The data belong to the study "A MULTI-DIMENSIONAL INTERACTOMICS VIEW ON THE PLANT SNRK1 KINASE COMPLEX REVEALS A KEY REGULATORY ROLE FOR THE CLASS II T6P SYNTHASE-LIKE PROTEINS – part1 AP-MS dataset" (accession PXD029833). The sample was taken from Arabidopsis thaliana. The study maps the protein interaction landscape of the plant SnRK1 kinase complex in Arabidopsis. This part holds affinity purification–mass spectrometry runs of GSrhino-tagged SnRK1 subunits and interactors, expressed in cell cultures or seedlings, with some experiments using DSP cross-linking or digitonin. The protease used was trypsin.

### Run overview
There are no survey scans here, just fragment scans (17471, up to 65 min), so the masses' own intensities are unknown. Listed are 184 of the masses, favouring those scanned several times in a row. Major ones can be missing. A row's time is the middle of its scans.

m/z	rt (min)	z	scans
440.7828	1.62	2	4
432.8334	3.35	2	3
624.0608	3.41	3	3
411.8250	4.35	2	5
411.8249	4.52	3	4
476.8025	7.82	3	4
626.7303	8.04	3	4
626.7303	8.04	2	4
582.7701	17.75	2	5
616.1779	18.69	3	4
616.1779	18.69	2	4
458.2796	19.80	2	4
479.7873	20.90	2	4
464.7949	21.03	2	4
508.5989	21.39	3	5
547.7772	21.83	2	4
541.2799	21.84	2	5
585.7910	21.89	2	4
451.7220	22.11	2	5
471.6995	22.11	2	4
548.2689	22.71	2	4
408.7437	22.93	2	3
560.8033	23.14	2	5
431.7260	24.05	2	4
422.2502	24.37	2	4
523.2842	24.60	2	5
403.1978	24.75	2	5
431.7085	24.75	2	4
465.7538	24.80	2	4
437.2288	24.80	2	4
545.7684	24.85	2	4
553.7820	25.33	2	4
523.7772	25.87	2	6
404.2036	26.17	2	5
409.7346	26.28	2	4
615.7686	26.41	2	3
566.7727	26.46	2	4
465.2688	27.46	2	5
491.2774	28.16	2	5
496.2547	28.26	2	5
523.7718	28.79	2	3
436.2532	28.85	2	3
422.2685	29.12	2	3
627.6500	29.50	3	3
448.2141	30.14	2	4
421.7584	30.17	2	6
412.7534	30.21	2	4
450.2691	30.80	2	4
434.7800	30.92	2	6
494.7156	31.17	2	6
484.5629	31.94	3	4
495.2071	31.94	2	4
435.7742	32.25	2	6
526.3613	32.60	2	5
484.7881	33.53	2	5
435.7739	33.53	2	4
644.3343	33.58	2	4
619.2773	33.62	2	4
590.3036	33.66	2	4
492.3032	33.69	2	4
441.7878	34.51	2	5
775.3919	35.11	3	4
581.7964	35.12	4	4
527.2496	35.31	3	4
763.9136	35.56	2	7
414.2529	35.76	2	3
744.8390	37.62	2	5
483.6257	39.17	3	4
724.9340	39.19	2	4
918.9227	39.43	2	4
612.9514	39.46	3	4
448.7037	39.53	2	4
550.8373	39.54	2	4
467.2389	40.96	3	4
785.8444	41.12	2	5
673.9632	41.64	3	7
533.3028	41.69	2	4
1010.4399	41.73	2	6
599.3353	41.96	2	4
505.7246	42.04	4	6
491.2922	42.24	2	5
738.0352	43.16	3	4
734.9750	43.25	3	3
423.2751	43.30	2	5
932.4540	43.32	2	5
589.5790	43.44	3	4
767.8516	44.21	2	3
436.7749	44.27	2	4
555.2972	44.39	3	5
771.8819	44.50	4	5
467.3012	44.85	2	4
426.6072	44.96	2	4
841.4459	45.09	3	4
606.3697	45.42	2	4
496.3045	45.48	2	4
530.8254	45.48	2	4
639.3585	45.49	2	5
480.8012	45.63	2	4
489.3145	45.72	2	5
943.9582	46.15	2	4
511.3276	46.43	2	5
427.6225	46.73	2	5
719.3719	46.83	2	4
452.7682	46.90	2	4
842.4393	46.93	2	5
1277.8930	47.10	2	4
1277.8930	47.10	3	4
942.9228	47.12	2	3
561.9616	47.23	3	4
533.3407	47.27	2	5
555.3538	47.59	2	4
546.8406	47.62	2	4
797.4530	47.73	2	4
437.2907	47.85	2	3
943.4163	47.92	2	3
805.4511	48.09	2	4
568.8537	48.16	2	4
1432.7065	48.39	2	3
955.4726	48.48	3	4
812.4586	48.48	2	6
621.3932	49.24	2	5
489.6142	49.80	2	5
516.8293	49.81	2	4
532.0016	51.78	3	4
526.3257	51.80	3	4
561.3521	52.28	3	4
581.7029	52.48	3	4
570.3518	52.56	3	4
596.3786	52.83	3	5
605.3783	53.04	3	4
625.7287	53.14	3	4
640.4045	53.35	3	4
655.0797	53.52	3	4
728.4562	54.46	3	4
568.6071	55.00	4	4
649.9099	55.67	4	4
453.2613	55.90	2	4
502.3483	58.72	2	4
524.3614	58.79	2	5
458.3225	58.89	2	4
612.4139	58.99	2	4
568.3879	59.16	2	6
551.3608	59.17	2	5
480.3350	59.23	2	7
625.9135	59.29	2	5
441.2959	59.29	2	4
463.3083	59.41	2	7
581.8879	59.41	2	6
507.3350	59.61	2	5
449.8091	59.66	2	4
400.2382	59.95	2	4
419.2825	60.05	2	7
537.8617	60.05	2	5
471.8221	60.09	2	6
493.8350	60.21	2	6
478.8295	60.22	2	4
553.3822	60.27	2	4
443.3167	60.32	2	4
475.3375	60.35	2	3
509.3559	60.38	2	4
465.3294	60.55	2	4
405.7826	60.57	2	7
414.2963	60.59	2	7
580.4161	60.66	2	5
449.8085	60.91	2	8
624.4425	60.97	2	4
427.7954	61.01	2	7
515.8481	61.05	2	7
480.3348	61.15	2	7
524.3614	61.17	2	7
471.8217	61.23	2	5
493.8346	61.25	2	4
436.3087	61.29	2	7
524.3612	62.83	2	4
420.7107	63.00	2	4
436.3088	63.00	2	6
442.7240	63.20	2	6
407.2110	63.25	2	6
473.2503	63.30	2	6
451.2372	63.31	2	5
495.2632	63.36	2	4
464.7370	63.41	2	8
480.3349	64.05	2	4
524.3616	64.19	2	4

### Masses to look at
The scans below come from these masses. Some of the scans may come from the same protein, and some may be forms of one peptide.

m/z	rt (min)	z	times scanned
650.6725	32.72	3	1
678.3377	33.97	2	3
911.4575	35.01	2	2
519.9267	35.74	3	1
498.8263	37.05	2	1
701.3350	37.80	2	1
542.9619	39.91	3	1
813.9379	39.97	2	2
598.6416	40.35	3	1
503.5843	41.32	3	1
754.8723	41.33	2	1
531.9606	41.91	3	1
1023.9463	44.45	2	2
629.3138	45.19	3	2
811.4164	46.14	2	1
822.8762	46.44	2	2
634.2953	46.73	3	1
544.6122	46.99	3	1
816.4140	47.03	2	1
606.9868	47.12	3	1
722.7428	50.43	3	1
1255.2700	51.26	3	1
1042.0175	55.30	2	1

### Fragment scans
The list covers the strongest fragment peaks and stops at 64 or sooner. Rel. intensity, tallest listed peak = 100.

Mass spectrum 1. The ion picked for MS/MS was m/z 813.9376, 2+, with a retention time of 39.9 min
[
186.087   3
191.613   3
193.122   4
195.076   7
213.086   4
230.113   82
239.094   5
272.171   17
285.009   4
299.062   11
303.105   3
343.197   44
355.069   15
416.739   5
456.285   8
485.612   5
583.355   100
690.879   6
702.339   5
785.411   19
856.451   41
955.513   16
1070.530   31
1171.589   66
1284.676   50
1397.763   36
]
Best candidate: TQILTDVASDPTLPR, 0.99
Fragment assignments:
583.355 → y5
230.113 → b2
1171.589 → y11
1284.676 → y12
343.197 → b3
856.451 → y8
1397.763 → y13
785.411 → y7
272.171 → y2
955.513 → y9
456.285 → b4
213.086 → b2-NH3

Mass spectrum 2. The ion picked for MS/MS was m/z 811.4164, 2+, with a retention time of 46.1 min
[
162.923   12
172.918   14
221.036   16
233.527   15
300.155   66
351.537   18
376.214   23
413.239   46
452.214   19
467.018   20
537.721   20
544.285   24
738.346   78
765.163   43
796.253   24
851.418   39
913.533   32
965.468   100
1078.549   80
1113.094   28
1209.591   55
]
Best candidate: GEILMLNIGSMSTGAK, 0.90
Fragment assignments:
965.468 → y10
1078.549 → y11
738.346 → y8
300.155 → b3
1209.591 → y12
413.239 → b4
851.418 → y9
544.285 → b5
376.214 → y4

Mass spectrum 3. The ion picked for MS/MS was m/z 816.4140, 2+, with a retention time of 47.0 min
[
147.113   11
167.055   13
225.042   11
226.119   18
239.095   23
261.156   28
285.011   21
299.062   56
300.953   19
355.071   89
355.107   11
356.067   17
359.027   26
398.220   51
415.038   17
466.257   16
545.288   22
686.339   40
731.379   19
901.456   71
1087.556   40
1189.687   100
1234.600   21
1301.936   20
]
Best candidate: FLHFWPTDLDVNK, 0.99
Fragment assignments:
901.456 → y8
398.220 → b3
1087.556 → y9
686.339 → b11²⁺
261.156 → b2
545.288 → b4
1234.600 → y10
731.379 → b5
147.113 → y1

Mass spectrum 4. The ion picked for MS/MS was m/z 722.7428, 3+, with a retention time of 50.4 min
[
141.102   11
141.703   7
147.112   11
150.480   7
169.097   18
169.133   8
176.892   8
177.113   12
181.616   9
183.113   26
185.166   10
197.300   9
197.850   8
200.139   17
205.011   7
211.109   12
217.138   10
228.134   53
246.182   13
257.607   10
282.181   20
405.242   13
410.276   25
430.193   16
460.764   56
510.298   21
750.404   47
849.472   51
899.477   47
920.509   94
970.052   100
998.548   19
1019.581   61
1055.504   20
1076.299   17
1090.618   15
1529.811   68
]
Best candidate: LNPALKPGDIQVAVFEDIVK, 0.90
Fragment assignments:
970.052 → y18²⁺
920.509 → y8
1529.811 → y14
1019.581 → b10
460.764 → y8²⁺
228.134 → b2
849.472 → y7
750.404 → y6
410.276 → PALK internal
510.298 → b10²⁺
282.181 → PAL internal
169.097 → PA internal
200.139 → a2
246.182 → y2
211.109 → b2-NH3
147.112 → y1
141.102 → PA-CO internal

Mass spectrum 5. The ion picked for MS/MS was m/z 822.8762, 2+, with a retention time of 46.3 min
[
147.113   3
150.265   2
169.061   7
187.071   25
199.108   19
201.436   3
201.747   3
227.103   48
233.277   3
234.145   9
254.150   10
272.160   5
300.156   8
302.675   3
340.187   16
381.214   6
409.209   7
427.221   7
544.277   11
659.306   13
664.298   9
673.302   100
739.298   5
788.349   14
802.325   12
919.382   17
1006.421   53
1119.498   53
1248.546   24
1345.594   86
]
Best candidate: EGIPELSMEDYFSK, 0.99
Fragment assignments:
673.302 → y11²⁺
1345.594 → y11
1006.421 → y8
1119.498 → y9
227.103 → PE internal
187.071 → b2
1248.546 → y10
199.108 → PE-CO internal
919.382 → y7
340.187 → IPE internal
788.349 → y6
659.306 → y5
544.277 → y4
234.145 → y2
664.298 → y11-H2O²⁺
300.156 → b3
169.061 → b2-H2O
427.221 → PELS internal
381.214 → y3
272.160 → a3
147.113 → y1

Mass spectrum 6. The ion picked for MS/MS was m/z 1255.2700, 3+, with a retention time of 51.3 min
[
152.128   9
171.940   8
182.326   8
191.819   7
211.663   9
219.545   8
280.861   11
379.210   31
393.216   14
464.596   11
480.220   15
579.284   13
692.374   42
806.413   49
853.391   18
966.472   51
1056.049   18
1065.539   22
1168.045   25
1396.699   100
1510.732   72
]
Best candidate: HEGGVVINPGSATGAYSSINQDVNPSFVLMDIDGFR, 0.90
Fragment assignments:
1396.699 → y12
1510.732 → b16
966.472 → y8
806.413 → b8
692.374 → b7
379.210 → y3
1065.539 → y9
853.391 → y7
480.220 → b5
579.284 → b6

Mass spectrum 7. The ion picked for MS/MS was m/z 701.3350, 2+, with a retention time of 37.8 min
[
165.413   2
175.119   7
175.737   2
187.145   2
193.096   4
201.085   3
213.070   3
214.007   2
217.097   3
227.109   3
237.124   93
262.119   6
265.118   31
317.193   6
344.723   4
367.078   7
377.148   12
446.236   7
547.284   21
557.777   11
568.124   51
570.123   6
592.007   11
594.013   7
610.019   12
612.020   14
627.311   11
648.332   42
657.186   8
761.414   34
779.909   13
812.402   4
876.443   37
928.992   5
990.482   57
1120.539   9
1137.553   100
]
Best candidate: TYFNDLTTEAAR, 0.99
Fragment assignments:
1137.553 → y10
237.124 → a2
990.482 → y9
648.332 → y6
876.443 → y8
761.414 → y7
265.118 → b2
547.284 → y5
377.148 → FND internal
175.119 → y1
446.236 → y4
317.193 → y3
262.119 → FN internal
201.085 → EA internal

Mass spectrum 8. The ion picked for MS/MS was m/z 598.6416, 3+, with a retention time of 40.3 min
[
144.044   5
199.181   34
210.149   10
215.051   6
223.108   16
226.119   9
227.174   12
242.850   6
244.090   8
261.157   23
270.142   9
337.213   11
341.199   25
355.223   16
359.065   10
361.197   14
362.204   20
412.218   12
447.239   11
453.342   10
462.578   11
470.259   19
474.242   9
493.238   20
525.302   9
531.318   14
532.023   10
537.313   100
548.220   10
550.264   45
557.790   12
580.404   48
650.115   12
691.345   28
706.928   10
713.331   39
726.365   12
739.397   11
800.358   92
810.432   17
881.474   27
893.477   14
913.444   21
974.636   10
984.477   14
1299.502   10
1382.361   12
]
Best candidate: IINEPTAAALSYGMTNK, 0.99
Fragment assignments:
800.358 → y7
550.264 → y5
713.331 → y6
199.181 → a2
881.474 → b9
261.157 → y2
913.444 → y8
493.238 → y4
362.204 → y3
470.259 → b4
810.432 → b8
984.477 → y9
227.174 → b2
412.218 → PTAAA internal
739.397 → b7
525.302 → PTAAAL internal
270.142 → PTA internal

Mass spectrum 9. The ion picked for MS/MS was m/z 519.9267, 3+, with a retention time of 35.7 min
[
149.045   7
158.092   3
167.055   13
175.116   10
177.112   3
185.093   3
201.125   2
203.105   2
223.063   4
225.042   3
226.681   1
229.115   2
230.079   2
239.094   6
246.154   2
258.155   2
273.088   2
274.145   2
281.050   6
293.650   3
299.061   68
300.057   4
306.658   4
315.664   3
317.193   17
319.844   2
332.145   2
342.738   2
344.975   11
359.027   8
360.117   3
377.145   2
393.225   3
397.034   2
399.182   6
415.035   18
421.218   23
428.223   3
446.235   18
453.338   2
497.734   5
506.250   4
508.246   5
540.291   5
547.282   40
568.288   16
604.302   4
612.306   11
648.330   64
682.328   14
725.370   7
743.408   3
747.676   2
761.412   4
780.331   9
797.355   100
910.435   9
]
Relative to scan 7, this peptide measures about 156.10 Da heavier. Recurring here: scan 7's y1, y3, y4, y5, y6 and y7. Shifted by that mass: that scan's b2 to 421.218 (b3 here).
Best candidate: RTYFNDLTTEAAR, 0.99
Fragment assignments:
797.355 → b6
648.330 → y6
547.282 → y5
421.218 → b3
446.235 → y4
317.193 → y3
568.288 → b4
682.328 → b5
175.116 → y1
910.435 → b7
780.331 → b6-NH3
399.182 → b6²⁺
540.291 → a4
497.734 → b8-NH3²⁺
761.412 → y7
506.250 → b8²⁺
743.408 → y7-H2O
428.223 → y4-H2O
158.092 → y1-NH3
393.225 → a3
315.664 → y6-H2O²⁺
230.079 → ND internal
377.145 → FND internal
274.145 → y5²⁺
332.145 → TTE internal
229.115 → DL internal
246.154 → y2
258.155 → b2
201.125 → DL-CO internal

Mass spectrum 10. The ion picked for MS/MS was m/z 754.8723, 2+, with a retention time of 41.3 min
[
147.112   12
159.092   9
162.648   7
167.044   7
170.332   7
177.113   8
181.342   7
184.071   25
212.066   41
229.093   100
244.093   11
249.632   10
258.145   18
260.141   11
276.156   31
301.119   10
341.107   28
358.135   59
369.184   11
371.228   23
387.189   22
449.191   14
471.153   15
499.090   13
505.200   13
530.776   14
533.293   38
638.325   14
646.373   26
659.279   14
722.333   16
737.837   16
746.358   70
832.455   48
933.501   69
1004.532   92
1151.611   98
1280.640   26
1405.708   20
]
Best candidate: NNEFATWLKEEK, 0.99
Fragment assignments:
229.093 → b2
1151.611 → y9
1004.532 → y8
746.358 → precursor-NH3²⁺
933.501 → y7
358.135 → b3
832.455 → y6
212.066 → b2-NH3
533.293 → y4
276.156 → y2
341.107 → b3-NH3
646.373 → y5
1280.640 → y10
371.228 → LKE internal
387.189 → y3-H2O
258.145 → y2-H2O
659.279 → b6-H2O
505.200 → b4
147.112 → y1
244.093 → NE internal
159.092 → imm W

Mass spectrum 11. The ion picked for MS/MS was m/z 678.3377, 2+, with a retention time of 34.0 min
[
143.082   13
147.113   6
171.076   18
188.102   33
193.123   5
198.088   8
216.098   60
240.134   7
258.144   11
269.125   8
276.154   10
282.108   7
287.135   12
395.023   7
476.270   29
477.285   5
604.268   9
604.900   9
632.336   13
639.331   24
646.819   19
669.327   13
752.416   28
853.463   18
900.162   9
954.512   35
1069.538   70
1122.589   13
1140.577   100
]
Best candidate: NTADTTIYSIEK, 0.99
Fragment assignments:
1140.577 → y10
1069.538 → y9
216.098 → b2
954.512 → y8
188.102 → a2
476.270 → y4
752.416 → y6
639.331 → y5
853.463 → y7
669.327 → precursor-H2O²⁺
287.135 → b3
258.144 → y2-H2O
276.154 → y2
198.088 → b2-H2O
269.125 → b3-H2O
147.113 → y1

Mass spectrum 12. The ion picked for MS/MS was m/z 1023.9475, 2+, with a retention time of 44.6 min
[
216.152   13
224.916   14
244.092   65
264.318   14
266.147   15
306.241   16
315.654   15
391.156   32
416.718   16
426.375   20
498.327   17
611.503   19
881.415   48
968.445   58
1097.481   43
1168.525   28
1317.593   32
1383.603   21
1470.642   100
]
Best candidate: DQFWSNTAESPVSEYMR, 0.99
Fragment assignments:
1470.642 → y13
244.092 → b2
968.445 → y8
881.415 → y7
1097.481 → y9
391.156 → b3
1168.525 → y10
1383.603 → y12

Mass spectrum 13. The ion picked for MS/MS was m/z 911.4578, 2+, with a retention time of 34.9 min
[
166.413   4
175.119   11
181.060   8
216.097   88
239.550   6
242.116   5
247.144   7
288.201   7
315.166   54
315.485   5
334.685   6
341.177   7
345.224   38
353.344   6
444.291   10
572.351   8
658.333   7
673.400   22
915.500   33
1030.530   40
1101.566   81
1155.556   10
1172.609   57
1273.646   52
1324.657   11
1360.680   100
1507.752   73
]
Best candidate: SQVFSTAADNQTQVGIR, 0.99
Fragment assignments:
1360.680 → y13
216.097 → b2
1101.566 → y10
1507.752 → y14
1172.609 → y11
315.166 → b3
1273.646 → y12
1030.530 → y9
345.224 → y3
915.500 → y8
673.400 → y6
175.119 → y1
444.291 → y4
572.351 → y5
288.201 → y2
247.144 → VF internal

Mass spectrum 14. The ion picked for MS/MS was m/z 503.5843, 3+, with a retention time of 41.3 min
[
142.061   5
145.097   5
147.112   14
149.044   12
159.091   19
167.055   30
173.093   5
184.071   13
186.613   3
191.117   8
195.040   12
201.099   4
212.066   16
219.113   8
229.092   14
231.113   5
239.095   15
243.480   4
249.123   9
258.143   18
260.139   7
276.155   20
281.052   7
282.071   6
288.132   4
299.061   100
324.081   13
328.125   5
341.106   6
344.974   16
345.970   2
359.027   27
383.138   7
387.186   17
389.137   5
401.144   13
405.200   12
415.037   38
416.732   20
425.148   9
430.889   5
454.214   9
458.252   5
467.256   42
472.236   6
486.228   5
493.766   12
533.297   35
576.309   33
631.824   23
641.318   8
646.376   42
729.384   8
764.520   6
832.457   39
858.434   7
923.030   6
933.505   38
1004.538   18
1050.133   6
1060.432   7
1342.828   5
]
Same neutral mass as scan 10, at another charge and at about the same time. The peaks in common include scan 10's b2, y1, y2, y4, y5, y6, y7 and y8.
Best candidate: NNEFATWLKEEK, 0.99
Fragment assignments:
467.256 → y7²⁺
646.376 → y5
832.457 → y6
933.505 → y7
533.297 → y4
576.309 → y9²⁺
631.824 → y10-H2O²⁺
276.155 → y2
416.732 → y6²⁺
159.091 → imm W
1004.538 → y8
258.143 → y2-H2O
387.186 → y3-H2O
212.066 → b2-NH3
147.112 → y1
229.092 → b2
405.200 → y3
493.766 → y8-H2O²⁺
191.117 → FA-CO internal
219.113 → FA internal
260.139 → TW-CO internal
341.106 → b3-NH3
458.252 → y7-H2O²⁺
173.093 → AT internal
145.097 → AT-CO internal
288.132 → TW internal
201.099 → a2

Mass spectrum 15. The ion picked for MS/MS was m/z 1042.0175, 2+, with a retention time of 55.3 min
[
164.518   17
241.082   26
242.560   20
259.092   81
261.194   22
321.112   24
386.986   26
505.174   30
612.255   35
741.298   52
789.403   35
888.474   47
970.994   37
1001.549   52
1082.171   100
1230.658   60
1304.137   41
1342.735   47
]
Best candidate: (-17.03)-QLEEEEIDIIVAEIEAEK, 0.90
Fragment assignments:
741.298 → b6
1001.549 → y9
888.474 → y8
612.255 → b5
789.403 → y7

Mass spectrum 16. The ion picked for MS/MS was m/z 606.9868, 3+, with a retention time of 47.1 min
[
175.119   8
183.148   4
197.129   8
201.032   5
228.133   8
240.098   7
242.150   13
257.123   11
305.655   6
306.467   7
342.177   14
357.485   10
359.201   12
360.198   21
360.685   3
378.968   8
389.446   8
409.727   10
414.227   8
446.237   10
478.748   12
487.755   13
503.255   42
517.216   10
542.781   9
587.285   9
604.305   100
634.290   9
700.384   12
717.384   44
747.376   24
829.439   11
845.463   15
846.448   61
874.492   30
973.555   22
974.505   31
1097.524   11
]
Best candidate: unassigned

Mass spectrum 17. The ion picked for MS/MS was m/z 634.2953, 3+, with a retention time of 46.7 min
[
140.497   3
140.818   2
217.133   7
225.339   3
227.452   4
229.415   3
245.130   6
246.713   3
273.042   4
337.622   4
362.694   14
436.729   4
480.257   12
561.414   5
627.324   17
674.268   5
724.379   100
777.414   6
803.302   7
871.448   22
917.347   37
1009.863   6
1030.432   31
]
Best candidate: KEADDDENIFPFFSAR, 0.90
Fragment assignments:
724.379 → y6
917.347 → b8
1030.432 → b9
871.448 → y7
627.324 → y5
362.694 → y6²⁺
480.257 → y4
803.302 → b7
217.133 → FP-CO internal
245.130 → FP internal
674.268 → b6

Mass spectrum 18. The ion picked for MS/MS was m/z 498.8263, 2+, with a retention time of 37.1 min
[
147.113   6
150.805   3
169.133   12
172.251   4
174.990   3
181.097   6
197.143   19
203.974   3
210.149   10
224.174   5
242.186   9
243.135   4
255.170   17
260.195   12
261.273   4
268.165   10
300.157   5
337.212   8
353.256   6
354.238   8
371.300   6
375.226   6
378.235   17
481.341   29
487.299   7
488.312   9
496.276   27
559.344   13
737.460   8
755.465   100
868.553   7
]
Best candidate: KIPVALDLK, 0.99
Fragment assignments:
755.465 → y7
496.276 → PVALD internal
378.235 → y7²⁺
559.344 → y5
260.195 → y2
268.165 → PVA internal
242.186 → b2
488.312 → y4
737.460 → b7
868.553 → y8
147.113 → y1
375.226 → y3
300.157 → ALD internal
224.174 → b2-H2O

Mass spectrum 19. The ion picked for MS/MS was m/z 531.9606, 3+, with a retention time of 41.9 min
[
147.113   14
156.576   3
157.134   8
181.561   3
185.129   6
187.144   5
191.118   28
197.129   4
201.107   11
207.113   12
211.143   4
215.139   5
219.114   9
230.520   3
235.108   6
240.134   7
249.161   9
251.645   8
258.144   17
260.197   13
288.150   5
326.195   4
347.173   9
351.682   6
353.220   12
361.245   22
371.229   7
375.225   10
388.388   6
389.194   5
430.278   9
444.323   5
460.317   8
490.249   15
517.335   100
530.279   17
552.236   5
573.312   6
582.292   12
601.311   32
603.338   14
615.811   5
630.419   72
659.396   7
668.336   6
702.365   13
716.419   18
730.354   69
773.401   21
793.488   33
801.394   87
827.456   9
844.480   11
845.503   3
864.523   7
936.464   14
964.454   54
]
Best candidate: MREIAEAYLGVTIK, 0.99
Fragment assignments:
517.335 → y5
801.394 → b7
630.419 → y6
730.354 → b6
964.454 → b8
793.488 → y7
601.311 → b5
361.245 → y3
773.401 → a7
530.279 → b4
258.144 → GVT internal
147.113 → y1
936.464 → a8
702.365 → a6
260.197 → y2
207.113 → AY-CO internal
157.134 → IA-CO internal
460.317 → y4
240.134 → GVT-H2O internal
864.523 → y8
371.229 → LGVT internal
185.129 → IA internal
235.108 → AY internal
389.194 → a3
288.150 → b2
187.144 → TI-CO internal
215.139 → TI internal
197.129 → TI-H2O internal

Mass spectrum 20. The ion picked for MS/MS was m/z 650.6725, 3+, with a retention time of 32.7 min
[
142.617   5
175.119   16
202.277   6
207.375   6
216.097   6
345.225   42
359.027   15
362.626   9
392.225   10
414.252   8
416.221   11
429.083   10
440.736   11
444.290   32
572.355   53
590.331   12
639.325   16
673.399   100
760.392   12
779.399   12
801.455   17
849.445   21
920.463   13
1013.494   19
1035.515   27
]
Against scan 13, the neutral mass is about 128.09 Da heavier. The peaks in common include scan 13's y1, y3, y4, y5 and y6.
Best candidate: KSQVFSTAADNQTQVGIR, 0.99
Fragment assignments:
673.399 → y6
572.355 → y5
345.225 → y3
444.290 → y4
1035.515 → b10
849.445 → b8
1013.494 → y9-NH3
801.455 → y7
175.119 → y1
760.392 → b7-H2O
590.331 → b5
416.221 → b8-H2O²⁺
392.225 → y7-H2O²⁺
216.097 → SQ internal

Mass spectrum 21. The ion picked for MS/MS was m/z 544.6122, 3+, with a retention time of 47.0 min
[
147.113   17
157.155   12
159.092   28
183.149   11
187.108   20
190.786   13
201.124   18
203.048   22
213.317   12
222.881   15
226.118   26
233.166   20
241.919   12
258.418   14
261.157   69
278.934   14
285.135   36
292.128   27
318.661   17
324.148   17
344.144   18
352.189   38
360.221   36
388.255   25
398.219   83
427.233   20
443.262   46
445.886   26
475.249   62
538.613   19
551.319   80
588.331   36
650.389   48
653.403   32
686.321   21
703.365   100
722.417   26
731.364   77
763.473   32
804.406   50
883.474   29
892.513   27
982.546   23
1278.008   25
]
Same neutral mass as scan 3, at another charge and at about the same time. Recurring here: scan 3's b2, b3, b5 and y1.
Best candidate: FLHFWPTDLDVNK, 0.99
Fragment assignments:
703.365 → y6
398.219 → b3
731.364 → b5
261.157 → b2
475.249 → y4
804.406 → y7
352.189 → y6²⁺
360.221 → y3
285.135 → HF internal
588.331 → y5
159.092 → imm W
233.166 → a2
538.613 → precursor-H2O³⁺
344.144 → DLD internal
147.113 → y1

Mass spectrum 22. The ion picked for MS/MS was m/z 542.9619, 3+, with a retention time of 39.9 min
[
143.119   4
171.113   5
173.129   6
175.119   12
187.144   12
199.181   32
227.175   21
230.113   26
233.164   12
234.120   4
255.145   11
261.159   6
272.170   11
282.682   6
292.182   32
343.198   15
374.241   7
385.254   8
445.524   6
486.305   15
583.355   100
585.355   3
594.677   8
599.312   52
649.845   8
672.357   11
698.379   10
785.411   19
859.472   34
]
Same neutral mass as scan 1, in a different charge state and at about the same time. Shared peaks include that scan's b2, b3, y2, y5 and y7.
Best candidate: TQILTDVASDPTLPR, 0.99
Fragment assignments:
583.355 → y5
292.182 → y5²⁺
199.181 → IL-CO internal
230.113 → b2
227.175 → IL internal
785.411 → y7
343.198 → b3
486.305 → y4
175.119 → y1
672.357 → b6
272.170 → y2
255.145 → y2-NH3
698.379 → y6
385.254 → y3
171.113 → VA internal
143.119 → VA-CO internal

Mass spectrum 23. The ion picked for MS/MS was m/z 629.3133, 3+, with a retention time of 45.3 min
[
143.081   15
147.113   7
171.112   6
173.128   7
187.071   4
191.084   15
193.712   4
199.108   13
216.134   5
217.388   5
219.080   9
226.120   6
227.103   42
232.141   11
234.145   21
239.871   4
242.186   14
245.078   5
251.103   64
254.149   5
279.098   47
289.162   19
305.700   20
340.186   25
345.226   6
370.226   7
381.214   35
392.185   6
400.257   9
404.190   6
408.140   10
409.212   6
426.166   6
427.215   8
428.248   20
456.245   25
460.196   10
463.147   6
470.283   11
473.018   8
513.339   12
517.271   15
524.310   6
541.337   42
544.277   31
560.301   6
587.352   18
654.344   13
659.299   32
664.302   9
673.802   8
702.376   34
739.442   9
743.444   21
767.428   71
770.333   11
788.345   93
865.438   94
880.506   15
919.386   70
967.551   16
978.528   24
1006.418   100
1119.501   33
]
Compared with scan 5, this peptide measures about 241.18 Da heavier. Recurring here: that scan's y2, y3, y4, y5, y6, y7, y8 and y9. Shifted by that mass: that scan's b2 to 428.248 (b4 here), b3 to 541.337 (b5 here).
Best candidate: LKEGIPELSMEDYFSK, 0.99
Fragment assignments:
1006.418 → y8
788.345 → y6
767.428 → b7
919.386 → y7
251.103 → DY-CO internal
279.098 → DY internal
541.337 → b5
227.103 → PE internal
381.214 → y3
1119.501 → y9
659.299 → y5
544.277 → y4
340.186 → IPE internal
234.145 → y2
428.248 → b4
967.551 → b9
191.084 → SM-CO internal
880.506 → b8
242.186 → b2
199.108 → PE-CO internal
513.339 → a5
770.333 → y6-H2O
460.196 → y7²⁺
408.140 → EDY internal
219.080 → SM internal
664.302 → y11-H2O²⁺
400.257 → a4
427.215 → PELS internal
147.113 → y1
171.112 → GI internal
463.147 → SMED internal
524.310 → b5-NH3
426.166 → DYF internal
216.134 → y2-H2O
245.078 → ED internal
187.071 → EG internal

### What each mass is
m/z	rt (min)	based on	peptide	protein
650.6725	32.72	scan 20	KSQVFSTAADNQTQVGIR	HSP70-10
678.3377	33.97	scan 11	NTADTTIYSIEK	HSP70-10
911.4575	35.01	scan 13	SQVFSTAADNQTQVGIR	HSP70-10
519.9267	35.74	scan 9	RTYFNDLTTEAAR	SCI1
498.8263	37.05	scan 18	KIPVALDLK	Ribosomal protein L1p/L10e family (Q9LXT5)
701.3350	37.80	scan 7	TYFNDLTTEAAR	SCI1
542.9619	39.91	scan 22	TQILTDVASDPTLPR	NRPB9A
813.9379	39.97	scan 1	TQILTDVASDPTLPR	NRPB9A
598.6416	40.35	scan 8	IINEPTAAALSYGMTNK	HSP70-10
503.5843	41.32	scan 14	NNEFATWLKEEK	SCI1
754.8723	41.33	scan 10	NNEFATWLKEEK	SCI1
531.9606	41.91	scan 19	MREIAEAYLGVTIK	HSP70-1
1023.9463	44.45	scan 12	DQFWSNTAESPVSEYMR	IKU1
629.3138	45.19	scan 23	LKEGIPELSMEDYFSK	SCI1
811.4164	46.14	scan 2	GEILMLNIGSMSTGAK	protein-synthesizing GTPase (A0A384KBB6)
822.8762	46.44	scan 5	EGIPELSMEDYFSK	SCI1
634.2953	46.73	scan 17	KEADDDENIFPFFSAR	ERF115
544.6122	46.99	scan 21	FLHFWPTDLDVNK	EMB514
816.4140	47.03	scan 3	FLHFWPTDLDVNK	EMB514
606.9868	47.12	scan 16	unlabelled	-
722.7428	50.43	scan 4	LNPALKPGDIQVAVFEDIVK	TIC22L
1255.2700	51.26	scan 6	HEGGVVINPGSATGAYSSINQDVNPSFVLMDIDGFR	VPS29
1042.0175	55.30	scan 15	(-17.03)-QLEEEEIDIIVAEIEAEK	PAD1

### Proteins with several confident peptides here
- Scans 5, 7, 9, 10, 14 and 23: 5 peptides of Style cell-cycle inhibitor 1 (SCI1, Q8GWY0). These scans cover residues 81-121 of its 159 residues.
- Scans 8, 11, 13 and 20: 4 peptides of Heat shock 70 kDa protein 10, mitochondrial (HSP70-10, Q9LDZ0). These scans cover residues 223-239, 471-488 and 586-597 of its 682 residues.